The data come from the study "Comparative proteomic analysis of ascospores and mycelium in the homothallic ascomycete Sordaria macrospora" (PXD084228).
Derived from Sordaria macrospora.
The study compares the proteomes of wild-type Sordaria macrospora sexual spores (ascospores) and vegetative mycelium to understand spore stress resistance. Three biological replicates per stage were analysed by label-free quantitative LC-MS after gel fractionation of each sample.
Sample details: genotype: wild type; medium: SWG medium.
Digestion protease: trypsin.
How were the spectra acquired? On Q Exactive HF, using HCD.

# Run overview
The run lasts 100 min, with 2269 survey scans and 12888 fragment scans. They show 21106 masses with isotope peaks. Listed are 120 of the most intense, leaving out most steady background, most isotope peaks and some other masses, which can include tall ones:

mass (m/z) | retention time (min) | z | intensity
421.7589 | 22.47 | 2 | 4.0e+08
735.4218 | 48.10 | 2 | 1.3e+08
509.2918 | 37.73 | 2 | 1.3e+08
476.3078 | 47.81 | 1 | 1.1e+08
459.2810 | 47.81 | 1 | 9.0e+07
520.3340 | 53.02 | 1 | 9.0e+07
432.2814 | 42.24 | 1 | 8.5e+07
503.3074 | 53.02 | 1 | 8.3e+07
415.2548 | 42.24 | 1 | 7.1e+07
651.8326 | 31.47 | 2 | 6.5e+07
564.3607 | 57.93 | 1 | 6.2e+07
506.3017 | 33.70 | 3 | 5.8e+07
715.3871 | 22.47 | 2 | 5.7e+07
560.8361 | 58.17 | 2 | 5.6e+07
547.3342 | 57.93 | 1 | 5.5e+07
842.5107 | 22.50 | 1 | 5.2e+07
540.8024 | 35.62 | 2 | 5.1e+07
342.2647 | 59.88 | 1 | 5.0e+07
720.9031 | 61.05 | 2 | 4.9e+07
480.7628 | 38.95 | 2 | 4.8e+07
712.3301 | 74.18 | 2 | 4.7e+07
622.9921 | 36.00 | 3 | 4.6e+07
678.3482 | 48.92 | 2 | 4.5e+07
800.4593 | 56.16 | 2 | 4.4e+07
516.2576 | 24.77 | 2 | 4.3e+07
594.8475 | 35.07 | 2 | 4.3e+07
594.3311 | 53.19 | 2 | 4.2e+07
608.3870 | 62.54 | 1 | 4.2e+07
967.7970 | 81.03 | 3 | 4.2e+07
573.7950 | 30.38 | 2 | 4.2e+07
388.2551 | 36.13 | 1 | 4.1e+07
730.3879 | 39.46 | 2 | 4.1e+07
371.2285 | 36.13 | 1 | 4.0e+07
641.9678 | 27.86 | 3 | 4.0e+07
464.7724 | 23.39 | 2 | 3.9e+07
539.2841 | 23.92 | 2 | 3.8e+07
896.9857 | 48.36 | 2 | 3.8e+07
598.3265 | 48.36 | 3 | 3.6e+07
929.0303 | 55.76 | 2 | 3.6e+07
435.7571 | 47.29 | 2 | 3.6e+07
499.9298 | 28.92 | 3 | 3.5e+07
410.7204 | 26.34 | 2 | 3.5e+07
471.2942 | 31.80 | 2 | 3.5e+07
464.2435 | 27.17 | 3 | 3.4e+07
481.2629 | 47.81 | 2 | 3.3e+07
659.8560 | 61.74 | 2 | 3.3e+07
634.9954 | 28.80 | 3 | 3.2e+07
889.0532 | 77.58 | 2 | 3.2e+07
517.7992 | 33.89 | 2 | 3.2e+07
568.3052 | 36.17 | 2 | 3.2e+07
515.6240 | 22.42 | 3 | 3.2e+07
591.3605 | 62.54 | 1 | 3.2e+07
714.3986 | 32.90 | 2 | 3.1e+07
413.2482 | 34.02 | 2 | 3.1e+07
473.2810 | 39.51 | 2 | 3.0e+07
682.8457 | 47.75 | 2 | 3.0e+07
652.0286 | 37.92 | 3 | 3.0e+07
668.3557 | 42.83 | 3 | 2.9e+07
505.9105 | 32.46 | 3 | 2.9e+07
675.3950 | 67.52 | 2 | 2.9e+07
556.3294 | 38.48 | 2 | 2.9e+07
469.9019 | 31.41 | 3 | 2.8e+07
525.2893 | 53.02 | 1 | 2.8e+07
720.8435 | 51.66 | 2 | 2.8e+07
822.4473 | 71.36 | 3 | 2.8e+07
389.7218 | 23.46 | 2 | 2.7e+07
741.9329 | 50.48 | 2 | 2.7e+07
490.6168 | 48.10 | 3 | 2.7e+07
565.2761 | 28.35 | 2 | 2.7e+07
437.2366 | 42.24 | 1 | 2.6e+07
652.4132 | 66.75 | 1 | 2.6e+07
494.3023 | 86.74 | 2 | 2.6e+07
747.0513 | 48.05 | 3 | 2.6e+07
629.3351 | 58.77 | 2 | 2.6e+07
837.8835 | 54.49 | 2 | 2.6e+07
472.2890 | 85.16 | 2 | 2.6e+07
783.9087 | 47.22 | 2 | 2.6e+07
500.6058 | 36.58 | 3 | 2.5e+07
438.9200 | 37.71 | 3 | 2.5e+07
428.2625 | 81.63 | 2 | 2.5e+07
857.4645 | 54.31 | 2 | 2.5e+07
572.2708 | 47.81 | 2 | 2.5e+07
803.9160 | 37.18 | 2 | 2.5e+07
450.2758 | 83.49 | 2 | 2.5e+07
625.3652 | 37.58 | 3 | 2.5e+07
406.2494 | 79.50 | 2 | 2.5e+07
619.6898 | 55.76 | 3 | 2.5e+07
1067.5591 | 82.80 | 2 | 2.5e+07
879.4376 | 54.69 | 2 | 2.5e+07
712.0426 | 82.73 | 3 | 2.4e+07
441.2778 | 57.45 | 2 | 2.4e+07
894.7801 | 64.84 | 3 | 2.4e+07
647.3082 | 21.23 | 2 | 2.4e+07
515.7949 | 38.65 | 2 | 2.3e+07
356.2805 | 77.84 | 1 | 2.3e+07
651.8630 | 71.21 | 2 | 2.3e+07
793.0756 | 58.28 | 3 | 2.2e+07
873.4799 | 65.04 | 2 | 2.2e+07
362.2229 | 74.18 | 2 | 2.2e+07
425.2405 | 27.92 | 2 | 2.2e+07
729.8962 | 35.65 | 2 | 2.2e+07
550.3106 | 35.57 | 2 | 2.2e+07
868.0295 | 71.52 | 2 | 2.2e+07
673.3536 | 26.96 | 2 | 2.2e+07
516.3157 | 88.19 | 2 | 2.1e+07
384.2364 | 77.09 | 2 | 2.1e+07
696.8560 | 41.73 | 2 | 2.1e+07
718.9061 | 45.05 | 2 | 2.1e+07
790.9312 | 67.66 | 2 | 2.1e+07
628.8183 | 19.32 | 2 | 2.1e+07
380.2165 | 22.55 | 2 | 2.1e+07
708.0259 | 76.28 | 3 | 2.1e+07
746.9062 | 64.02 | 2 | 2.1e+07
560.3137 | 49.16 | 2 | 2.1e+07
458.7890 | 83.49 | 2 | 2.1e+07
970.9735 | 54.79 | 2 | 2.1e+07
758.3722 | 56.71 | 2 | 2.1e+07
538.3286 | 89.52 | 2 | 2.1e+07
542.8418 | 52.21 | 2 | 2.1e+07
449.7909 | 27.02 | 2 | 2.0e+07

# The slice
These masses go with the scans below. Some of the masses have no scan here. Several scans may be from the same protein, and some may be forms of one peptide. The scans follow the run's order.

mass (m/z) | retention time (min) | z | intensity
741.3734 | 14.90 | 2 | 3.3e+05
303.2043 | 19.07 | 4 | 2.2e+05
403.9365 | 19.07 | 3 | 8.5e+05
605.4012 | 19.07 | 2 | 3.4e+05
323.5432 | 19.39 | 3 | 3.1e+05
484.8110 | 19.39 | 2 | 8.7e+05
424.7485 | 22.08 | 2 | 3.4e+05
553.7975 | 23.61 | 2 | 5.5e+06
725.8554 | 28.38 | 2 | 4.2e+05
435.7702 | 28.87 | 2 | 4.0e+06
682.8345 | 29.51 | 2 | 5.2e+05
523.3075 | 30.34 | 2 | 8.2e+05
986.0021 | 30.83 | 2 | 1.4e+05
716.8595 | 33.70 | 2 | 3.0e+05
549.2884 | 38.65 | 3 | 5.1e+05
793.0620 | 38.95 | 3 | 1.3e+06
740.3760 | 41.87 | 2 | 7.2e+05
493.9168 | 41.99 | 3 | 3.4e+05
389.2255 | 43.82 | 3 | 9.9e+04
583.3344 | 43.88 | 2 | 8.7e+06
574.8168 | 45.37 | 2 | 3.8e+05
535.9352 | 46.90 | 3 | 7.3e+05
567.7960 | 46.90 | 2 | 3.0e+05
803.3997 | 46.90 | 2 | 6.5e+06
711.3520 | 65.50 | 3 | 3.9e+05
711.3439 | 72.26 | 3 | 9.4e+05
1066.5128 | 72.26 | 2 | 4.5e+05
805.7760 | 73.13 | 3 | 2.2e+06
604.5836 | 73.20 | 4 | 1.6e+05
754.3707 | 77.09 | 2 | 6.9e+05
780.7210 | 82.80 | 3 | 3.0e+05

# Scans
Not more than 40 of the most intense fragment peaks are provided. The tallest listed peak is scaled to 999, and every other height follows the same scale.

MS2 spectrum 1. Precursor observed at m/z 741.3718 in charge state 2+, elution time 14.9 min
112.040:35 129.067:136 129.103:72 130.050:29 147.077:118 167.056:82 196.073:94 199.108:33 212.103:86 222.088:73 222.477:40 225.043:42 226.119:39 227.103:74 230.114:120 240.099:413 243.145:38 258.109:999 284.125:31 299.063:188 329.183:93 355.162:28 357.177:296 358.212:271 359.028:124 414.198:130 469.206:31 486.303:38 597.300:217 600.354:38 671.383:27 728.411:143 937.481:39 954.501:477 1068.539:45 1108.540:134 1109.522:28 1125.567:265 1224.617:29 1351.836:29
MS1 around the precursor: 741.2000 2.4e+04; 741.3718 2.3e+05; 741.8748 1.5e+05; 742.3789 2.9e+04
Peak assignments:
129.067	GA internal
129.103	y(1)-H2O+
130.050	b(1)+
199.108	PE-CO internal
212.103	NP internal
227.103	PE internal
230.114	a(2)+
240.099	b(2)-H2O+
243.145	y(2)-H2O+
258.109	b(2)+
284.125	PEG internal
329.183	a(3)+
355.162	PEGA internal
357.177	b(3)+
358.212	y(3)+
414.198	b(4)+
469.206	PEGAN internal
486.303	y(4)+
597.300	PEGANK internal
600.354	y(5)+
671.383	y(6)+
728.411	y(7)+
937.481	y(9)-NH3+
954.501	y(9)+
1068.539	y(10)+
1108.540	y(11)-NH3+
1125.567	y(11)+
1224.617	y(12)+
Match: (+27.99)-TQVGNPEGANKPNK (highly likely, 90%)

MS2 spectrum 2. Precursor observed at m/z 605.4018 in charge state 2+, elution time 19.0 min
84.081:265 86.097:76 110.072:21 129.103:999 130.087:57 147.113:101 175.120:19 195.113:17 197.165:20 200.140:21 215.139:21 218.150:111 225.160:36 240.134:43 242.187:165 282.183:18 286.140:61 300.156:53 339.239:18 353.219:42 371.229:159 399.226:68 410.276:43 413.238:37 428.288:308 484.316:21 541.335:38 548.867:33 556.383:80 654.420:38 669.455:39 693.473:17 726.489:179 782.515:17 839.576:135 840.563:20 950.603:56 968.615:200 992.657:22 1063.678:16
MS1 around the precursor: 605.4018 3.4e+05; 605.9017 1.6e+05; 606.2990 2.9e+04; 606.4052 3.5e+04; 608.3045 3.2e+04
Peak assignments:
84.081	imm(K-NH3)
86.097	imm(L/I)
129.103	y(1)-H2O+
130.087	y(1)-NH3+
147.113	y(1)+
200.140	y(2)-H2O+
218.150	y(2)+
225.160	b(2)-NH3+
242.187	b(2)+
282.183	PIA internal
300.156	ELG internal
339.239	IKP internal
353.219	b(3)-H2O+
371.229	b(3)+
410.276	y(4)-H2O+
413.238	ELGI internal
428.288	y(4)+
484.316	b(4)+
541.335	b(5)+
556.383	y(5)+
654.420	b(6)+
726.489	y(7)+
782.515	b(7)+
839.576	y(8)+
950.603	y(9)-H2O+
968.615	y(9)+
992.657	b(9)+
Match: LKELGIKPIAK (almost certain, 99%)

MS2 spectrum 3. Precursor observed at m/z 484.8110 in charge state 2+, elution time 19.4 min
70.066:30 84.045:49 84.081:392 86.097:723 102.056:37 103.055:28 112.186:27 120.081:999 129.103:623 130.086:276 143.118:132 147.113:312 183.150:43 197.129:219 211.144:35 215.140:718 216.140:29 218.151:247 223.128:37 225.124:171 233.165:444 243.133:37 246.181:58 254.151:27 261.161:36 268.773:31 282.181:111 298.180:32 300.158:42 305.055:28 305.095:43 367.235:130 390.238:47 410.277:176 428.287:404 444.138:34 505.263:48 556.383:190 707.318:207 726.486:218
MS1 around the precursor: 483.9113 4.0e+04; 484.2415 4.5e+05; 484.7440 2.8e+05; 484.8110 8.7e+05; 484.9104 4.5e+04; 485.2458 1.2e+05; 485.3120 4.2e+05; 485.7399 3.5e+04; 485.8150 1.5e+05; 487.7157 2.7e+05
Against scan 2, the neutral mass is about 241.18 Da lighter. Shared peaks include that scan's y(1)+, y(2)+, y(4)+, y(5)+ and y(7)+. Shifted by that mass: that scan's b(4)+ to 243.133 (b(2)+ here), b(5)+ to 300.158 (b(3)+ here).
Peak assignments:
70.066	imm(P)
84.045	imm(E-H2O)
84.081	imm(K-NH3)
86.097	imm(L/I)
102.056	a(1)+
129.103	y(1)-H2O+
130.086	y(1)-NH3+
147.113	y(1)+
183.150	PI-CO internal
211.144	PI internal
215.140	a(2)+
218.151	y(2)+
225.124	b(2)-H2O+
243.133	b(2)+
282.181	PIA internal
300.158	b(3)+
367.235	b(7)-H2O++
410.277	y(4)-H2O+
428.287	y(4)+
556.383	y(5)+
726.486	y(7)+
Match: ELGIKPIAK (almost certain, 99%)

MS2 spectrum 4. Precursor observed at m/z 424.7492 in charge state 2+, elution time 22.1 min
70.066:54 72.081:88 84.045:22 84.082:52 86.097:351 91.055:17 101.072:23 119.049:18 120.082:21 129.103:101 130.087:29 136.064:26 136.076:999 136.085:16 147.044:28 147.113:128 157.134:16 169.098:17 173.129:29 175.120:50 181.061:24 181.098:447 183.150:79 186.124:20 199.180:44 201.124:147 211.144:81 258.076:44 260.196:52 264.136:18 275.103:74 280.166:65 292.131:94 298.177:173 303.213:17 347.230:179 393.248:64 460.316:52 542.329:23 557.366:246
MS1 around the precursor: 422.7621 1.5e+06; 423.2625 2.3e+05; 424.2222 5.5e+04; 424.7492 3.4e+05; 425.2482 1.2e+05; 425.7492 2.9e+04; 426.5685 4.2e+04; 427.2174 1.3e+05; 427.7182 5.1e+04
Peak assignments:
70.066	imm(P)
84.045	imm(Q-NH3)
84.082	imm(K-NH3)
86.097	imm(L/I)
101.072	imm(Q)
129.103	y(1)-H2O+
130.087	y(1)-NH3+
136.076	imm(Y)
147.113	y(1)+
173.129	IS-CO internal
183.150	PI-CO internal
201.124	IS internal
211.144	PI internal
260.196	y(2)+
264.136	a(2)+
275.103	b(2)-NH3+
280.166	PIS-H2O internal
292.131	b(2)+
298.177	PIS internal
347.230	y(3)+
460.316	y(4)+
557.366	y(5)+
Match: YQPISIK (almost certain, 99%)

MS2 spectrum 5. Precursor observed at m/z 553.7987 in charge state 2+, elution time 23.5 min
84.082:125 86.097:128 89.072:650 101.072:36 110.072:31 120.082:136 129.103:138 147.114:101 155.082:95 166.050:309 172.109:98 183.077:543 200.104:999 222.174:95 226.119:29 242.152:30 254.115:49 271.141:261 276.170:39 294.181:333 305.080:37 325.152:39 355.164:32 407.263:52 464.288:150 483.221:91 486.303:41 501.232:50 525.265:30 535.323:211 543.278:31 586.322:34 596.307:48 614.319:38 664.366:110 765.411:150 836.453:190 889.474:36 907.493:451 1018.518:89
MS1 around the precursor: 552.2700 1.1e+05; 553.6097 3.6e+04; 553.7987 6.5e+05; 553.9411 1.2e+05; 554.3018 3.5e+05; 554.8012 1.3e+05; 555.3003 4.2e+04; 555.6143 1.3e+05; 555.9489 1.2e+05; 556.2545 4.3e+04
Peak assignments:
84.082	imm(K-NH3)
86.097	imm(L/I)
101.072	imm(Q)
120.082	imm(F)
129.103	y(1)-H2O+
147.114	y(1)+
172.109	a(2)+
183.077	b(2)-NH3+
200.104	b(2)+
242.152	AGL internal
254.115	b(3)-NH3+
271.141	b(3)+
276.170	y(2)-H2O+
294.181	y(2)+
325.152	b(4)-NH3+
407.263	y(3)+
464.288	y(4)+
535.323	y(5)+
664.366	y(6)+
765.411	y(7)+
836.453	y(8)+
889.474	y(9)-H2O+
907.493	y(9)+
1018.518	y(10)-NH3+
Match: AQAATEAGLFK (almost certain, 99%)

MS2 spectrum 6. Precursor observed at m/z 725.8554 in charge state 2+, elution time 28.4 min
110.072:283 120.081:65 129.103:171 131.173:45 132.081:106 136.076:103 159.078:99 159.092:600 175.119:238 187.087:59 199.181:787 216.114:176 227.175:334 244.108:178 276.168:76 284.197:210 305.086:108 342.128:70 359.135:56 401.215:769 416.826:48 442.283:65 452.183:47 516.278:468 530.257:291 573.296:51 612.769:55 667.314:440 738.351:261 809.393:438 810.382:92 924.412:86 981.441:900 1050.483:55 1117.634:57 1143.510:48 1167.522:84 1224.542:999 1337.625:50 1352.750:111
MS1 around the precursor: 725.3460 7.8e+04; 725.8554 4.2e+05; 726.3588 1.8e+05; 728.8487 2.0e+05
Peak assignments:
110.072	imm(H)
159.092	imm(W)
175.119	y(1)+
199.181	a(2)+
216.114	GW-CO internal
227.175	b(2)+
244.108	GW internal
284.197	b(3)+
359.135	WGD internal
401.215	y(3)+
530.257	y(4)+
612.769	y(11)++
667.314	y(5)+
738.351	y(6)+
809.393	y(7)+
924.412	y(8)+
981.441	y(9)+
1167.522	y(10)+
1224.542	y(11)+
1337.625	y(12)+
Match: ILGWGDAAHEPER (almost certain, 99%)

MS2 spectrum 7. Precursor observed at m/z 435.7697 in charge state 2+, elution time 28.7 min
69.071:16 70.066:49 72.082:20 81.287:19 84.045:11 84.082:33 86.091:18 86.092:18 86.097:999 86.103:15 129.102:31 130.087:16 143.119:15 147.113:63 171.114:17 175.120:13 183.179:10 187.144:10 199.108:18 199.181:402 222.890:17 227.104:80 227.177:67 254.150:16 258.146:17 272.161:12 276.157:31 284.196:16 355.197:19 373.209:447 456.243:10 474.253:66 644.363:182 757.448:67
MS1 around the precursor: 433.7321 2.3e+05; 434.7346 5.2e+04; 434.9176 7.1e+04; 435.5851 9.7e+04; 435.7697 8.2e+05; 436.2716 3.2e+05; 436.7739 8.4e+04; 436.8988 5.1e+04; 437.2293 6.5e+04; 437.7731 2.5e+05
Peak assignments:
70.066	imm(P)
84.045	imm(E-H2O)
84.082	imm(K-NH3)
86.097	imm(L/I)
129.102	y(1)-H2O+
130.087	y(1)-NH3+
143.119	LG-CO internal
147.113	y(1)+
171.114	LG internal
199.108	TP internal
199.181	a(2)+
227.104	PE internal
227.177	b(2)+
254.150	GLT-H2O internal
258.146	y(2)-H2O+
272.161	GLT internal
276.157	y(2)+
284.196	b(3)+
355.197	y(3)-H2O+
373.209	y(3)+
456.243	y(4)-H2O+
474.253	y(4)+
644.363	y(6)+
757.448	y(7)+
Match: ILGLTPEK (almost certain, 99%)

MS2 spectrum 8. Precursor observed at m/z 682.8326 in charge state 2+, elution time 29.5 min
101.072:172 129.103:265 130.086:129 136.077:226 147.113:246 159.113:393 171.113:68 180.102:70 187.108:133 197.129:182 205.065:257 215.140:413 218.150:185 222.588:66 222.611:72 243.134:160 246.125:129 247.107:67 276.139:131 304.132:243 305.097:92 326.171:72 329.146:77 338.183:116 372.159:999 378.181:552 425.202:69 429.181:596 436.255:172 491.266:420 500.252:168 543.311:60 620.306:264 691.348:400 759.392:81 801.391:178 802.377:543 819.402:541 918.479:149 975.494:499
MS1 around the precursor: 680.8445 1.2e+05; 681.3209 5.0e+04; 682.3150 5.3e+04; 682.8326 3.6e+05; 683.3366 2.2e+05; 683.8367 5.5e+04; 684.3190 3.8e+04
Peak assignments:
101.072	imm(Q)
129.103	y(1)-H2O+
130.086	y(1)-NH3+
147.113	y(1)+
205.065	M(+15.99)G internal
215.140	a(2)+
218.150	y(2)+
243.134	b(2)+
304.132	M(+15.99)GV internal
326.171	b(3)-CH4SO+
329.146	QAE internal
372.159	b(3)-H2O+
378.181	y(3)+
429.181	b(4)-H2O+
491.266	y(4)+
620.306	y(5)+
691.348	y(6)+
801.391	y(7)-H2O+
802.377	y(7)-NH3+
819.402	y(7)+
918.479	y(8)+
975.494	y(9)+
Match: ELM(+15.99)GVQAELC(+57.02)AK (almost certain, 99%)

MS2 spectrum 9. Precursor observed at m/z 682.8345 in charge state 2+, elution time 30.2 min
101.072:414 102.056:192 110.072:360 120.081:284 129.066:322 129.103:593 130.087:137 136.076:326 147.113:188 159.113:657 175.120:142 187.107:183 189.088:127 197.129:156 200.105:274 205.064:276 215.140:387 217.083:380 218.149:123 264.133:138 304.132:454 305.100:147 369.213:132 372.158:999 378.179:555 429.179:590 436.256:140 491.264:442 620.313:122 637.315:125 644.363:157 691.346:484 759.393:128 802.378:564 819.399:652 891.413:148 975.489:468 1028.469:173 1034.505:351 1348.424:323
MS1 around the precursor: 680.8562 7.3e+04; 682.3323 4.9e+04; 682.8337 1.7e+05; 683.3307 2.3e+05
The same precursor as scan 8. The peaks in common include scan 8's y(1)+, y(2)+, y(3)+, y(4)+, y(5)+, y(6)+, y(7)+ and y(9)+.
Peak assignments:
101.072	imm(Q)
102.056	a(1)+
129.103	y(1)-H2O+
130.087	y(1)-NH3+
147.113	y(1)+
205.064	M(+15.99)G internal
215.140	a(2)+
218.149	y(2)+
304.132	M(+15.99)GV internal
372.158	b(3)-H2O+
378.179	y(3)+
429.179	b(4)-H2O+
491.264	y(4)+
620.313	y(5)+
691.346	y(6)+
802.378	y(7)-NH3+
819.399	y(7)+
975.489	y(9)+
Match: ELM(+15.99)GVQAELC(+57.02)AK (almost certain, 99%)

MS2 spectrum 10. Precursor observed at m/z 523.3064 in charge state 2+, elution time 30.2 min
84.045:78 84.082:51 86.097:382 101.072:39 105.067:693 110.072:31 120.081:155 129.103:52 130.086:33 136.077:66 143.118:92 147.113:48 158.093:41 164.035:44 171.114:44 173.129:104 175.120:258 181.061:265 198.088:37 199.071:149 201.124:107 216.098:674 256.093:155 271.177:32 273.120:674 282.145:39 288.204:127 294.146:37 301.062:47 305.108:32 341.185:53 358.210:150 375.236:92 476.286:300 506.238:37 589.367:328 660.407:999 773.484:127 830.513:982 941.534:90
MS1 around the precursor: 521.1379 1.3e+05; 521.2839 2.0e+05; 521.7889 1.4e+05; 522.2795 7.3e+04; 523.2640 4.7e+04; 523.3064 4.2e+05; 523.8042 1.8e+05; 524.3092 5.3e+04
Peak assignments:
84.045	imm(Q-NH3)
86.097	imm(L/I)
101.072	imm(Q)
143.118	GI-CO internal
158.093	y(1)-NH3+
171.114	GI internal
173.129	SL-CO internal
175.120	y(1)+
198.088	b(2)-H2O+
199.071	b(2)-NH3+
201.124	SL internal
216.098	b(2)+
256.093	b(3)-NH3+
271.177	y(2)-NH3+
273.120	b(3)+
288.204	y(2)+
358.210	y(3)-NH3+
375.236	y(3)+
476.286	y(4)+
589.367	y(5)+
660.407	y(6)+
773.484	y(7)+
830.513	y(8)+
941.534	y(9)-NH3+
Match: SQGIALTSLR (almost certain, 99%)

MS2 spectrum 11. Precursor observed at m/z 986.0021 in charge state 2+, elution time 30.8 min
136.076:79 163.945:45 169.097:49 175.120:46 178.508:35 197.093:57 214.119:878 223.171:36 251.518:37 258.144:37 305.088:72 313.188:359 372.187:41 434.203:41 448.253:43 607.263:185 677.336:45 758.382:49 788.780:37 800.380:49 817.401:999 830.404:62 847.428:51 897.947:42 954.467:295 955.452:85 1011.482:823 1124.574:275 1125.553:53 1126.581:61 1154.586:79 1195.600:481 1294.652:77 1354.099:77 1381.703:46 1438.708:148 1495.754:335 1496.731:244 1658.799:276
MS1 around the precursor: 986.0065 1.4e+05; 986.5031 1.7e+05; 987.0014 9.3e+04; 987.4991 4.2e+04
Peak assignments:
136.076	imm(Y)
175.120	y(1)+
197.093	b(2)-NH3+
214.119	b(2)+
258.144	SVA internal
313.188	b(3)+
434.203	NVYG internal
607.263	y(6)+
677.336	b(7)+
758.382	b(8)-H2O+
800.380	y(8)-NH3+
817.401	y(8)+
830.404	b(9)-NH3+
847.428	b(9)+
954.467	y(9)+
1011.482	y(10)+
1124.574	y(11)+
1154.586	b(12)+
1195.600	y(12)+
1294.652	y(13)+
1381.703	y(14)+
1438.708	y(15)+
1495.754	y(16)+
1658.799	y(17)+
Match: VNVYGGSVAIGHPLGC(+57.02)SGAR (almost certain, 99%)

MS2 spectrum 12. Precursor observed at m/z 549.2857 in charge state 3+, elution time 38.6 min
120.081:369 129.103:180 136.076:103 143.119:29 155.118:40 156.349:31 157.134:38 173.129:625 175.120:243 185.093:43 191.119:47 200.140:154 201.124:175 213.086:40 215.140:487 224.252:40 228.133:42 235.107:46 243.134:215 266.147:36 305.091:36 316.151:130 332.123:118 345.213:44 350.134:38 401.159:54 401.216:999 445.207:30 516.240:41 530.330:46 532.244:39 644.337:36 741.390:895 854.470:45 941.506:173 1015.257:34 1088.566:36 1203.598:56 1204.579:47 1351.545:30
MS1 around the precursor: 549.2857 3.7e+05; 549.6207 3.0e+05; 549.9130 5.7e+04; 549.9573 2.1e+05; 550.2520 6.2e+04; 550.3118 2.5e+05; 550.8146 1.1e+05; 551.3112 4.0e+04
Peak assignments:
120.081	imm(F)
173.129	TV-CO internal
175.120	y(1)+
185.093	DP-CO internal
201.124	TV internal
213.086	DP internal
215.140	a(2)+
235.107	FS internal
243.134	b(2)+
316.151	TVD internal
332.123	DFS-H2O internal
350.134	DFS internal
401.216	y(3)+
516.240	y(4)+
644.337	y(5)+
741.390	y(6)+
854.470	y(7)+
941.506	y(8)+
1088.566	y(9)+
1203.598	y(10)+
Match: IETVDFSIPKDPER (almost certain, 99%)

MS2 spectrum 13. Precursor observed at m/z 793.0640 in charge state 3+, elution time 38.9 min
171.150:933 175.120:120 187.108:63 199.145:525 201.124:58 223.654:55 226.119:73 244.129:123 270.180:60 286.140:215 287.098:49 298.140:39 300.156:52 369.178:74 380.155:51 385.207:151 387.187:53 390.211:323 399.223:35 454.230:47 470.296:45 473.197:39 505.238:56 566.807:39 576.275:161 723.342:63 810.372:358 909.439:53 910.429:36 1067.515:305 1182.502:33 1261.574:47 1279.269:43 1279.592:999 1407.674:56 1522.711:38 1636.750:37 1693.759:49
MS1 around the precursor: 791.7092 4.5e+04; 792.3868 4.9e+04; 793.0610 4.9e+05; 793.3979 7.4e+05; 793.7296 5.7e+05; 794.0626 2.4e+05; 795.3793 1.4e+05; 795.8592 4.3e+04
Peak assignments:
171.150	a(2)+
175.120	y(1)+
187.108	SV internal
199.145	b(2)+
201.124	LS internal
244.129	DK internal
270.180	b(3)+
286.140	VAD internal
287.098	GND internal
300.156	ADL internal
385.207	b(4)+
387.187	ADLS internal
390.211	y(3)+
399.223	VADL internal
505.238	y(4)+
576.275	y(5)+
723.342	y(6)+
810.372	y(7)+
909.439	y(8)+
1067.515	y(10)+
1261.574	y(12)-H2O+
1279.592	y(12)+
1407.674	y(13)+
1522.711	y(14)+
1636.750	y(15)+
1693.759	y(16)+
Match: VVADLSVGNDKPDGTVSFADTNR (almost certain, 99%)

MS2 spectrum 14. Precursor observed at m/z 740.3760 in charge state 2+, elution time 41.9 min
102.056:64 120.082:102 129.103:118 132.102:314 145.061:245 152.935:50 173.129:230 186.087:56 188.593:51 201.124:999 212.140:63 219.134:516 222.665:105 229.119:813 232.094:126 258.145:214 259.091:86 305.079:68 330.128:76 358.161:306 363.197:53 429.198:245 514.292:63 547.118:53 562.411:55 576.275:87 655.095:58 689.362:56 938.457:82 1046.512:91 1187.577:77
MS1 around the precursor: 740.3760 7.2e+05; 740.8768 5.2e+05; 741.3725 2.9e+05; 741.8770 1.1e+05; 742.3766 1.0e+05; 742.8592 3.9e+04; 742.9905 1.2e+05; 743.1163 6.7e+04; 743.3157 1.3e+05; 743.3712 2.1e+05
Peak assignments:
102.056	imm(E)
120.082	imm(F)
132.102	y(1)+
145.061	SG internal
186.087	NA internal
201.124	a(2)+
219.134	y(2)+
229.119	b(2)+
232.094	SGS internal
258.145	y(3)-H2O+
259.091	EE internal
330.128	EEA internal
358.161	b(3)+
429.198	b(4)+
938.457	y(9)+
1046.512	b(9)+
Match: VEEALKDFNASGSL (almost certain, 99%)

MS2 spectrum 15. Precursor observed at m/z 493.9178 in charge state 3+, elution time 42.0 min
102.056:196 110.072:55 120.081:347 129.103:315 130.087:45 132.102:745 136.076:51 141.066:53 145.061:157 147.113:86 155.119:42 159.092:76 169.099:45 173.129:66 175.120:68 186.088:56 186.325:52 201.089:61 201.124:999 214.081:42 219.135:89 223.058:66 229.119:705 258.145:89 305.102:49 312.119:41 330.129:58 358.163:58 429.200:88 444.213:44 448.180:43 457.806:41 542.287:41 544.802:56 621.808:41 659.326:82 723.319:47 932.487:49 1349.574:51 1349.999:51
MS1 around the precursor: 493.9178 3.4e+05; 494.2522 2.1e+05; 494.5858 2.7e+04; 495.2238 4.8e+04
Same neutral mass as scan 14, at another charge and at about the same time. Recurring here: scan 14's b(2)+, b(3)+, b(4)+, y(1)+ and y(2)+.
Peak assignments:
102.056	imm(E)
120.081	imm(F)
132.102	y(1)+
145.061	SG internal
186.088	NA internal
201.089	EA internal
201.124	a(2)+
219.135	y(2)+
229.119	b(2)+
258.145	y(3)-H2O+
312.119	EEA-H2O internal
330.129	EEA internal
358.163	b(3)+
429.200	b(4)+
542.287	b(5)+
Match: VEEALKDFNASGSL (almost certain, 99%)

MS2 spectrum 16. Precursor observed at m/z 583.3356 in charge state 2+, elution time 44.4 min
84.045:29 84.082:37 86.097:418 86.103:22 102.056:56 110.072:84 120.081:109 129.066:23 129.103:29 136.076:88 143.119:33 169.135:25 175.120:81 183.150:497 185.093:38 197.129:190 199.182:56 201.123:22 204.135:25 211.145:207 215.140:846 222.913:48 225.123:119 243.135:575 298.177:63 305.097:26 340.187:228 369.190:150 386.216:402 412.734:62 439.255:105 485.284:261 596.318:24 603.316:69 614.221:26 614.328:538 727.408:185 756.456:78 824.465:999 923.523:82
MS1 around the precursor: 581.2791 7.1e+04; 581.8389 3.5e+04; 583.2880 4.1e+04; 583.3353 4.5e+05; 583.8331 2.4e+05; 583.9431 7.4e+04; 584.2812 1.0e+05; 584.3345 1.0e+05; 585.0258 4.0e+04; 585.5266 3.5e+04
Peak assignments:
84.045	imm(E-H2O)
86.097	imm(L/I)
102.056	a(1)+
169.135	VP-CO internal
175.120	y(1)+
183.150	PI-CO internal
197.129	VP internal
211.145	PI internal
215.140	a(2)+
225.123	b(2)-H2O+
243.135	b(2)+
340.187	PIE internal
369.190	y(4)-NH3+
386.216	y(4)+
412.734	y(8)++
439.255	b(4)+
485.284	y(5)+
596.318	y(6)-H2O+
614.328	y(6)+
727.408	y(7)+
824.465	y(8)+
923.523	y(9)+
Match: EIVPIEVPGGR (almost certain, 99%)

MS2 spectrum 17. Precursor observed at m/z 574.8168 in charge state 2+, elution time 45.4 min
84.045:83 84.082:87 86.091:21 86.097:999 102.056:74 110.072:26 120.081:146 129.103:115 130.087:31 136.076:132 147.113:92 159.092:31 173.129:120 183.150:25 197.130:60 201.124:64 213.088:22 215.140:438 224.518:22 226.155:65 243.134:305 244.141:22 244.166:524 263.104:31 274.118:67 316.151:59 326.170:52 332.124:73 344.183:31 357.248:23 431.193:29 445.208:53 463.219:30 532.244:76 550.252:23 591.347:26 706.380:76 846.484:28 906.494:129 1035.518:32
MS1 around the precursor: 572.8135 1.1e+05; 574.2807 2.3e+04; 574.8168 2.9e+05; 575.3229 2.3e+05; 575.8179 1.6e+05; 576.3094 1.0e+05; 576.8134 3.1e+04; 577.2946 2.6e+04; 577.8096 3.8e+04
Compared with scan 12, this peptide measures about 497.22 Da lighter. The peaks in common include scan 12's b(2)+. Moved by the same mass: that scan's y(6)+ to 244.166 (y(2)+ here), y(7)+ to 357.248 (y(3)+ here), y(9)+ to 591.347 (y(5)+ here), y(10)+ to 706.380 (y(6)+ here).
Peak assignments:
84.045	imm(E-H2O)
84.082	imm(K-NH3)
86.097	imm(L/I)
102.056	imm(E)
120.081	imm(F)
129.103	y(1)-H2O+
130.087	y(1)-NH3+
147.113	y(1)+
173.129	TV-CO internal
201.124	TV internal
215.140	a(2)+
226.155	y(2)-H2O+
243.134	b(2)+
244.166	y(2)+
263.104	DF internal
316.151	TVD internal
326.170	b(3)-H2O+
344.183	b(3)+
357.248	y(3)+
463.219	TVDF internal
591.347	y(5)+
706.380	y(6)+
906.494	y(8)+
1035.518	y(9)+
Match: IETVDFSIPK (almost certain, 99%)

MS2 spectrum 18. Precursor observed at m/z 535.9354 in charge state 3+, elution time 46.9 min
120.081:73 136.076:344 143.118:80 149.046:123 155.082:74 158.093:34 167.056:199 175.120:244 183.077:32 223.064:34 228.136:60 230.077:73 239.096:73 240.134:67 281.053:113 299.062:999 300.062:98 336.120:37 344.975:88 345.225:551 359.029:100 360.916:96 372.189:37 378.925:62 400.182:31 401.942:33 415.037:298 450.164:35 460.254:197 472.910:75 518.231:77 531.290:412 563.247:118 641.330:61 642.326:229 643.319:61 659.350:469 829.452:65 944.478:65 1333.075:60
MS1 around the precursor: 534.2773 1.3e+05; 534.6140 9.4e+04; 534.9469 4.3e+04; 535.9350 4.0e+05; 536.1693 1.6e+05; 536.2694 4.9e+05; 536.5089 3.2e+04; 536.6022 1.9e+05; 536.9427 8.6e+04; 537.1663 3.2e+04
Peak assignments:
136.076	imm(Y)
158.093	y(1)-NH3+
175.120	y(1)+
228.136	GGL internal
230.077	GDG internal
336.120	b(3)+
345.225	y(3)+
450.164	b(5)+
460.254	y(4)+
531.290	y(5)+
563.247	b(6)+
642.326	y(6)-NH3+
659.350	y(6)+
829.452	y(8)+
944.478	y(9)+
Match: YGDGGLVDGIQADGLR (almost certain, 99%)

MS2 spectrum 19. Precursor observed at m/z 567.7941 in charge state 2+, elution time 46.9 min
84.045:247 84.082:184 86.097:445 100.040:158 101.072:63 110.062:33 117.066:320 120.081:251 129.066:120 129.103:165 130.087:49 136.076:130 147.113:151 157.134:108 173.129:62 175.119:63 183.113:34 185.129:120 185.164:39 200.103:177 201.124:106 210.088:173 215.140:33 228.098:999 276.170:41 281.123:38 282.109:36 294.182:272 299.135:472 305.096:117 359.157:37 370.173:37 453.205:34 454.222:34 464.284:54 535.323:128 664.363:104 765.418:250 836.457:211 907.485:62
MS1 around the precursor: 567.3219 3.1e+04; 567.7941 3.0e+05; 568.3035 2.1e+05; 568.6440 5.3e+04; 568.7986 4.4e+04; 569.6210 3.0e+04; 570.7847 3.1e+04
Relative to scan 5, this peptide measures about 27.99 Da heavier. The peaks in common include scan 5's y(1)+, y(2)+, y(4)+, y(5)+, y(6)+, y(7)+, y(8)+ and y(9)+. Moved by the same mass: that scan's b(2)+ to 228.098, b(3)+ to 299.135.
Peak assignments:
84.045	imm(E-H2O)
84.082	imm(K-NH3)
86.097	imm(L/I)
100.040	b(1)+
101.072	imm(Q)
120.081	imm(F)
129.066	AG internal
129.103	y(1)-H2O+
130.087	y(1)-NH3+
147.113	y(1)+
200.103	a(2)+
210.088	b(2)-H2O+
228.098	b(2)+
276.170	y(2)-H2O+
281.123	b(3)-H2O+
282.109	b(3)-NH3+
294.182	y(2)+
299.135	b(3)+
359.157	TEAG internal
370.173	b(4)+
453.205	b(5)-H2O+
464.284	y(4)+
535.323	y(5)+
664.363	y(6)+
765.418	y(7)+
836.457	y(8)+
907.485	y(9)+
Match: (+27.99)-AQAATEAGLFK (highly likely, 90%)

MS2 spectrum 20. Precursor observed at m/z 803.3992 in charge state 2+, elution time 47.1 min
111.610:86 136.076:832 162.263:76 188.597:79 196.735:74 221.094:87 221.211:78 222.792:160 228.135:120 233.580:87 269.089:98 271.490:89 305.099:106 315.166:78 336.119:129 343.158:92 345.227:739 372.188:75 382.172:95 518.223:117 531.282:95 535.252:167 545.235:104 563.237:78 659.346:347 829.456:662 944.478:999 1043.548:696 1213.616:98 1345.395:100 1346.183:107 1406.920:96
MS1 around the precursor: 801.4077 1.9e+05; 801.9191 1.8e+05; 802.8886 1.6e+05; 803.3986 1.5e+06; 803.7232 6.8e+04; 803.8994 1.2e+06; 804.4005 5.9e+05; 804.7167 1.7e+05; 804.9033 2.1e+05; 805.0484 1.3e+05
Same neutral mass as scan 18, at another charge and at about the same time. Shared peaks include scan 18's b(3)+, b(6)+, y(3)+, y(5)+, y(6)+, y(8)+ and y(9)+.
Peak assignments:
136.076	imm(Y)
221.094	b(2)+
228.135	GGL internal
336.119	b(3)+
343.158	DGGL internal
345.227	y(3)+
531.282	y(5)+
535.252	a(6)+
545.235	b(6)-H2O+
563.237	b(6)+
659.346	y(6)+
829.456	y(8)+
944.478	y(9)+
1043.548	y(10)+
Match: YGDGGLVDGIQADGLR (almost certain, 99%)

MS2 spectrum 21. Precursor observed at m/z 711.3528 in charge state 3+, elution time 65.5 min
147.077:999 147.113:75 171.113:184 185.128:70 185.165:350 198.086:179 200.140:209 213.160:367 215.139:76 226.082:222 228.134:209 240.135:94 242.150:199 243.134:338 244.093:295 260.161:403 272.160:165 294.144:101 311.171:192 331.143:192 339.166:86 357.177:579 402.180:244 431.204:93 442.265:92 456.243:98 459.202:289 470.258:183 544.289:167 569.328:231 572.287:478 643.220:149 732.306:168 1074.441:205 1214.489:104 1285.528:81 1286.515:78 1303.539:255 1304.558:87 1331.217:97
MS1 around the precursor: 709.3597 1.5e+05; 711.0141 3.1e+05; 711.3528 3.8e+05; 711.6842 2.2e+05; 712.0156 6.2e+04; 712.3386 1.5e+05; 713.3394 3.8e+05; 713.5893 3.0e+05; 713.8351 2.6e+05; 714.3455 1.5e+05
Peak assignments:
147.077	y(1)+
171.113	b(2)+
185.128	AI internal
185.165	IV-CO internal
200.140	NL-CO internal
213.160	IV internal
226.082	EN-H2O internal
228.134	NL internal
242.150	y(2)-H2O+
243.134	y(2)-NH3+
244.093	EN internal
260.161	y(2)+
272.160	SAI internal
331.143	b(3)+
357.177	y(3)-NH3+
402.180	b(4)+
431.204	a(5)+
456.243	VIEN internal
459.202	b(5)+
470.258	IENL internal
544.289	a(6)+
572.287	b(6)+
732.306	b(7)+
1074.441	b(12)+
1214.489	b(14)-H2O+
1285.528	b(15)-H2O+
1286.515	b(15)-NH3+
1303.539	b(15)+
Match: IGC(+57.02)AGIC(+57.02)NGGGGASAIVIENLQ isolated at M+1 (highly likely, 90%)

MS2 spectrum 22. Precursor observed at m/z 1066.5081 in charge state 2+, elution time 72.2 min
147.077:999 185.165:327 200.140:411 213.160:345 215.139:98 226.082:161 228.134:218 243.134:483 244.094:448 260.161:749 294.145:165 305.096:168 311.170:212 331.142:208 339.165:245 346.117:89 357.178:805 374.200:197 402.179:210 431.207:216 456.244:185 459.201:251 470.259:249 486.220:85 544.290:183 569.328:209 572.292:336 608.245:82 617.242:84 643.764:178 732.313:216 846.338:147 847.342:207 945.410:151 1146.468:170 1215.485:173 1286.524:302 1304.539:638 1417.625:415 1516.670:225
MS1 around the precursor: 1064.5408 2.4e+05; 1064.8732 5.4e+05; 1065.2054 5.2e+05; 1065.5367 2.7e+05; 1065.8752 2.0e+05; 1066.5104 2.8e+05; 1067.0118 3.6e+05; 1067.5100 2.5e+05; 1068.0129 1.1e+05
Peak assignments:
147.077	y(1)+
185.165	IV-CO internal
200.140	NL-CO internal
213.160	IV internal
226.082	EN-H2O internal
228.134	NL internal
243.134	y(2)-NH3+
244.094	EN internal
260.161	y(2)+
331.142	b(3)+
346.117	GC(+57.02)AG internal
357.178	y(3)-NH3+
374.200	y(3)+
402.179	b(4)+
431.207	a(5)+
456.244	VIEN internal
459.201	b(5)+
470.259	IENL internal
486.220	y(4)-NH3+
544.290	a(6)+
572.292	b(6)+
732.313	b(7)+
847.342	b(8)+
1146.468	b(13)+
1215.485	b(14)-H2O+
1286.524	b(15)-H2O+
1304.539	b(15)+
1417.625	b(16)+
1516.670	b(17)+
Match: IGC(+57.02)AGIC(+57.02)N(+0.98)GGGGASAIVIENLQ (almost certain, 98%)

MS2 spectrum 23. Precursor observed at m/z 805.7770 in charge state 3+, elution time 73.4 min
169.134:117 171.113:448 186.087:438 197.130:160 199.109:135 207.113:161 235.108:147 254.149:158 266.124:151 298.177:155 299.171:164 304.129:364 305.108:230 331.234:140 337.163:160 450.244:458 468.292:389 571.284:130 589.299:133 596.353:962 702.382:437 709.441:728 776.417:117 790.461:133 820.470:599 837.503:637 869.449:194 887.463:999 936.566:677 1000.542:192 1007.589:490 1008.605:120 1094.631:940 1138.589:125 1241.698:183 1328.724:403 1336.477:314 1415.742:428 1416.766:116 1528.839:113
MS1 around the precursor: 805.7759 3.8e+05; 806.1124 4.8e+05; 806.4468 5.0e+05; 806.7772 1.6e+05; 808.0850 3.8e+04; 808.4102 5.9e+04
Peak assignments:
169.134	PV-CO internal
171.113	a(2)+
186.087	GQ internal
197.130	PV internal
199.109	b(2)+
207.113	SF-CO internal
235.108	SF internal
254.149	PVG internal
266.124	GAH internal
298.177	b(3)+
299.171	LGQ internal
331.234	y(3)+
337.163	GAHA internal
468.292	y(4)+
571.284	b(6)-H2O+
589.299	b(6)+
596.353	y(6)+
702.382	b(7)+
709.441	y(7)+
820.470	y(8)-NH3+
837.503	y(8)+
869.449	b(9)-H2O+
887.463	b(9)+
936.566	y(9)+
1000.542	b(10)+
1007.589	y(10)+
1094.631	y(11)+
1241.698	y(12)+
1328.724	y(13)+
1415.742	y(14)+
1528.839	y(15)+
Match: TPVGSFLGQLSSFSAVQLGAHAIK (almost certain, 98%)

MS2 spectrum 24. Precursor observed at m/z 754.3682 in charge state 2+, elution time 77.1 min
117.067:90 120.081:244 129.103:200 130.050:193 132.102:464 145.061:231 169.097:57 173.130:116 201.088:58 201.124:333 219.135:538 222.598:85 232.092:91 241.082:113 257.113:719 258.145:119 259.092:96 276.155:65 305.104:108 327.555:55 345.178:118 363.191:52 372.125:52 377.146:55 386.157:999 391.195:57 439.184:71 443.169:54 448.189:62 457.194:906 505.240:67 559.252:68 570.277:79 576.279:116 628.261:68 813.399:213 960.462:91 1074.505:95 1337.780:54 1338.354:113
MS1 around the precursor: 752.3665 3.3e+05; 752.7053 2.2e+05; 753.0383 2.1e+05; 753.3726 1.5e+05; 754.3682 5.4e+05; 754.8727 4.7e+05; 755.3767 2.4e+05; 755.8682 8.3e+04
Against scan 14, this peptide measures about 27.98 Da heavier. The peaks in common include scan 14's y(1)+ and y(2)+. Moved by the same mass: that scan's b(4)+ to 457.194, b(9)+ to 1074.505.
Peak assignments:
117.067	SG-CO internal
120.081	imm(F)
132.102	y(1)+
145.061	SG internal
201.088	EA internal
201.124	y(2)-H2O+
219.135	y(2)+
232.092	SGS internal
241.082	EE-H2O internal
257.113	b(2)+
258.145	y(3)-H2O+
259.092	EE internal
276.155	y(3)+
345.178	y(4)-H2O+
363.191	y(4)+
377.146	DFN internal
386.157	b(3)+
391.195	KDF internal
439.184	b(4)-H2O+
457.194	b(4)+
505.240	KDFN internal
570.277	b(5)+
813.399	b(7)+
960.462	b(8)+
1074.505	b(9)+
Match: (+27.99)-VEEALKDFNASGSL (highly likely, 90%)

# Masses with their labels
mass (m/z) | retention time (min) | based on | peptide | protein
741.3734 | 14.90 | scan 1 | (+27.99)-TQVGNPEGANKPNK | Fructose-bisphosphate aldolase (A0A8S8ZDL3)
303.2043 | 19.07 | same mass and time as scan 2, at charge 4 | LKELGIKPIAK | acetyl-CoA C-acetyltransferase (A0A8S8ZIR3)
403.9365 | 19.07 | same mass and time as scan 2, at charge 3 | LKELGIKPIAK | acetyl-CoA C-acetyltransferase (A0A8S8ZIR3)
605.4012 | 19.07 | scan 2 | LKELGIKPIAK | acetyl-CoA C-acetyltransferase (A0A8S8ZIR3)
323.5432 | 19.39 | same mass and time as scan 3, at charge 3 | ELGIKPIAK | acetyl-CoA C-acetyltransferase (A0A8S8ZIR3)
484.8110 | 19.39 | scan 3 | ELGIKPIAK | acetyl-CoA C-acetyltransferase (A0A8S8ZIR3)
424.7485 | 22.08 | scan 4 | YQPISIK | D-xylose 1-dehydrogenase (NADP(+), D-xylono-1,5-lactone-forming) (A0A8S8ZI70)
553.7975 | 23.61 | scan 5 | AQAATEAGLFK | acetyl-CoA C-acetyltransferase (A0A8S8ZIR3)
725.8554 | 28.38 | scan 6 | ILGWGDAAHEPER | acetyl-CoA C-acetyltransferase (A0A8S8ZIR3)
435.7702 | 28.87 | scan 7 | ILGLTPEK | acetyl-CoA C-acetyltransferase (A0A8S8ZIR3)
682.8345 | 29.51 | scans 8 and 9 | ELM(+15.99)GVQAELC(+57.02)AK | acetyl-CoA C-acetyltransferase (A0A8S8ZIR3)
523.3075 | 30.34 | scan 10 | SQGIALTSLR | D-xylose 1-dehydrogenase (NADP(+), D-xylono-1,5-lactone-forming) (A0A8S8ZI70)
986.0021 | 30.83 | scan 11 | VNVYGGSVAIGHPLGC(+57.02)SGAR | acetyl-CoA C-acetyltransferase (A0A8S8ZIR3)
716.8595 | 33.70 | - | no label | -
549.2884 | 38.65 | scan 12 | IETVDFSIPKDPER | D-xylose 1-dehydrogenase (NADP(+), D-xylono-1,5-lactone-forming) (A0A8S8ZI70)
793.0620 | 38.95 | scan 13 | VVADLSVGNDKPDGTVSFADTNR | D-xylose 1-dehydrogenase (NADP(+), D-xylono-1,5-lactone-forming) (A0A8S8ZI70)
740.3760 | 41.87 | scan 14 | VEEALKDFNASGSL | Fructose-bisphosphate aldolase (A0A8S8ZDL3)
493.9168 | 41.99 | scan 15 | VEEALKDFNASGSL | Fructose-bisphosphate aldolase (A0A8S8ZDL3)
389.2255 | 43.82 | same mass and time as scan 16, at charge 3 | EIVPIEVPGGR | acetyl-CoA C-acetyltransferase (A0A8S8ZIR3)
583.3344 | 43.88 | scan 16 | EIVPIEVPGGR | acetyl-CoA C-acetyltransferase (A0A8S8ZIR3)
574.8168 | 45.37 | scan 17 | IETVDFSIPK | D-xylose 1-dehydrogenase (NADP(+), D-xylono-1,5-lactone-forming) (A0A8S8ZI70)
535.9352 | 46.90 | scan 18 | YGDGGLVDGIQADGLR | acetyl-CoA C-acetyltransferase (A0A8S8ZIR3)
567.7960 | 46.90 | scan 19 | (+27.99)-AQAATEAGLFK | acetyl-CoA C-acetyltransferase (A0A8S8ZIR3)
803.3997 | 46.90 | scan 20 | YGDGGLVDGIQADGLR | acetyl-CoA C-acetyltransferase (A0A8S8ZIR3)
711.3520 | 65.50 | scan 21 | IGC(+57.02)AGIC(+57.02)NGGGGASAIVIENLQ isolated at M+1 | acetyl-CoA C-acetyltransferase (A0A8S8ZIR3)
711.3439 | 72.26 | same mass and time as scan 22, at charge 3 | IGC(+57.02)AGIC(+57.02)N(+0.98)GGGGASAIVIENLQ | acetyl-CoA C-acetyltransferase (A0A8S8ZIR3)
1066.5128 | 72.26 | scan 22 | IGC(+57.02)AGIC(+57.02)N(+0.98)GGGGASAIVIENLQ | acetyl-CoA C-acetyltransferase (A0A8S8ZIR3)
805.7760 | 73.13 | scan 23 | TPVGSFLGQLSSFSAVQLGAHAIK | acetyl-CoA C-acetyltransferase (A0A8S8ZIR3)
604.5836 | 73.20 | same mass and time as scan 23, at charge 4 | TPVGSFLGQLSSFSAVQLGAHAIK | acetyl-CoA C-acetyltransferase (A0A8S8ZIR3)
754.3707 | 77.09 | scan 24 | (+27.99)-VEEALKDFNASGSL | Fructose-bisphosphate aldolase (A0A8S8ZDL3)
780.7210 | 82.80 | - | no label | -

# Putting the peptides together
- Scans 1, 14, 15 and 24: 2 peptides of Fructose-bisphosphate aldolase (SMACR_08213, A0A8S8ZDL3). These scans cover residues 316-329 and 349-362 of its 362 residues.
- Scans 2, 3, 5, 6, 7, 8, 9, 11, 16, 18, 19, 20, 21, 22 and 23: 11 peptides of acetyl-CoA C-acetyltransferase (SMACR_05789, A0A8S8ZIR3). These scans cover residues 16-39, 139-154, 160-171, 191-212, 270-293, 335-362 and 378-399 of its 399 residues.
- Scans 4, 10, 12, 13 and 17: 5 peptides of D-xylose 1-dehydrogenase (NADP(+), D-xylono-1,5-lactone-forming) (SMACR_02411, A0A8S8ZI70). These scans cover residues 145-151, 167-189, 253-262 and 309-322 of its 392 residues.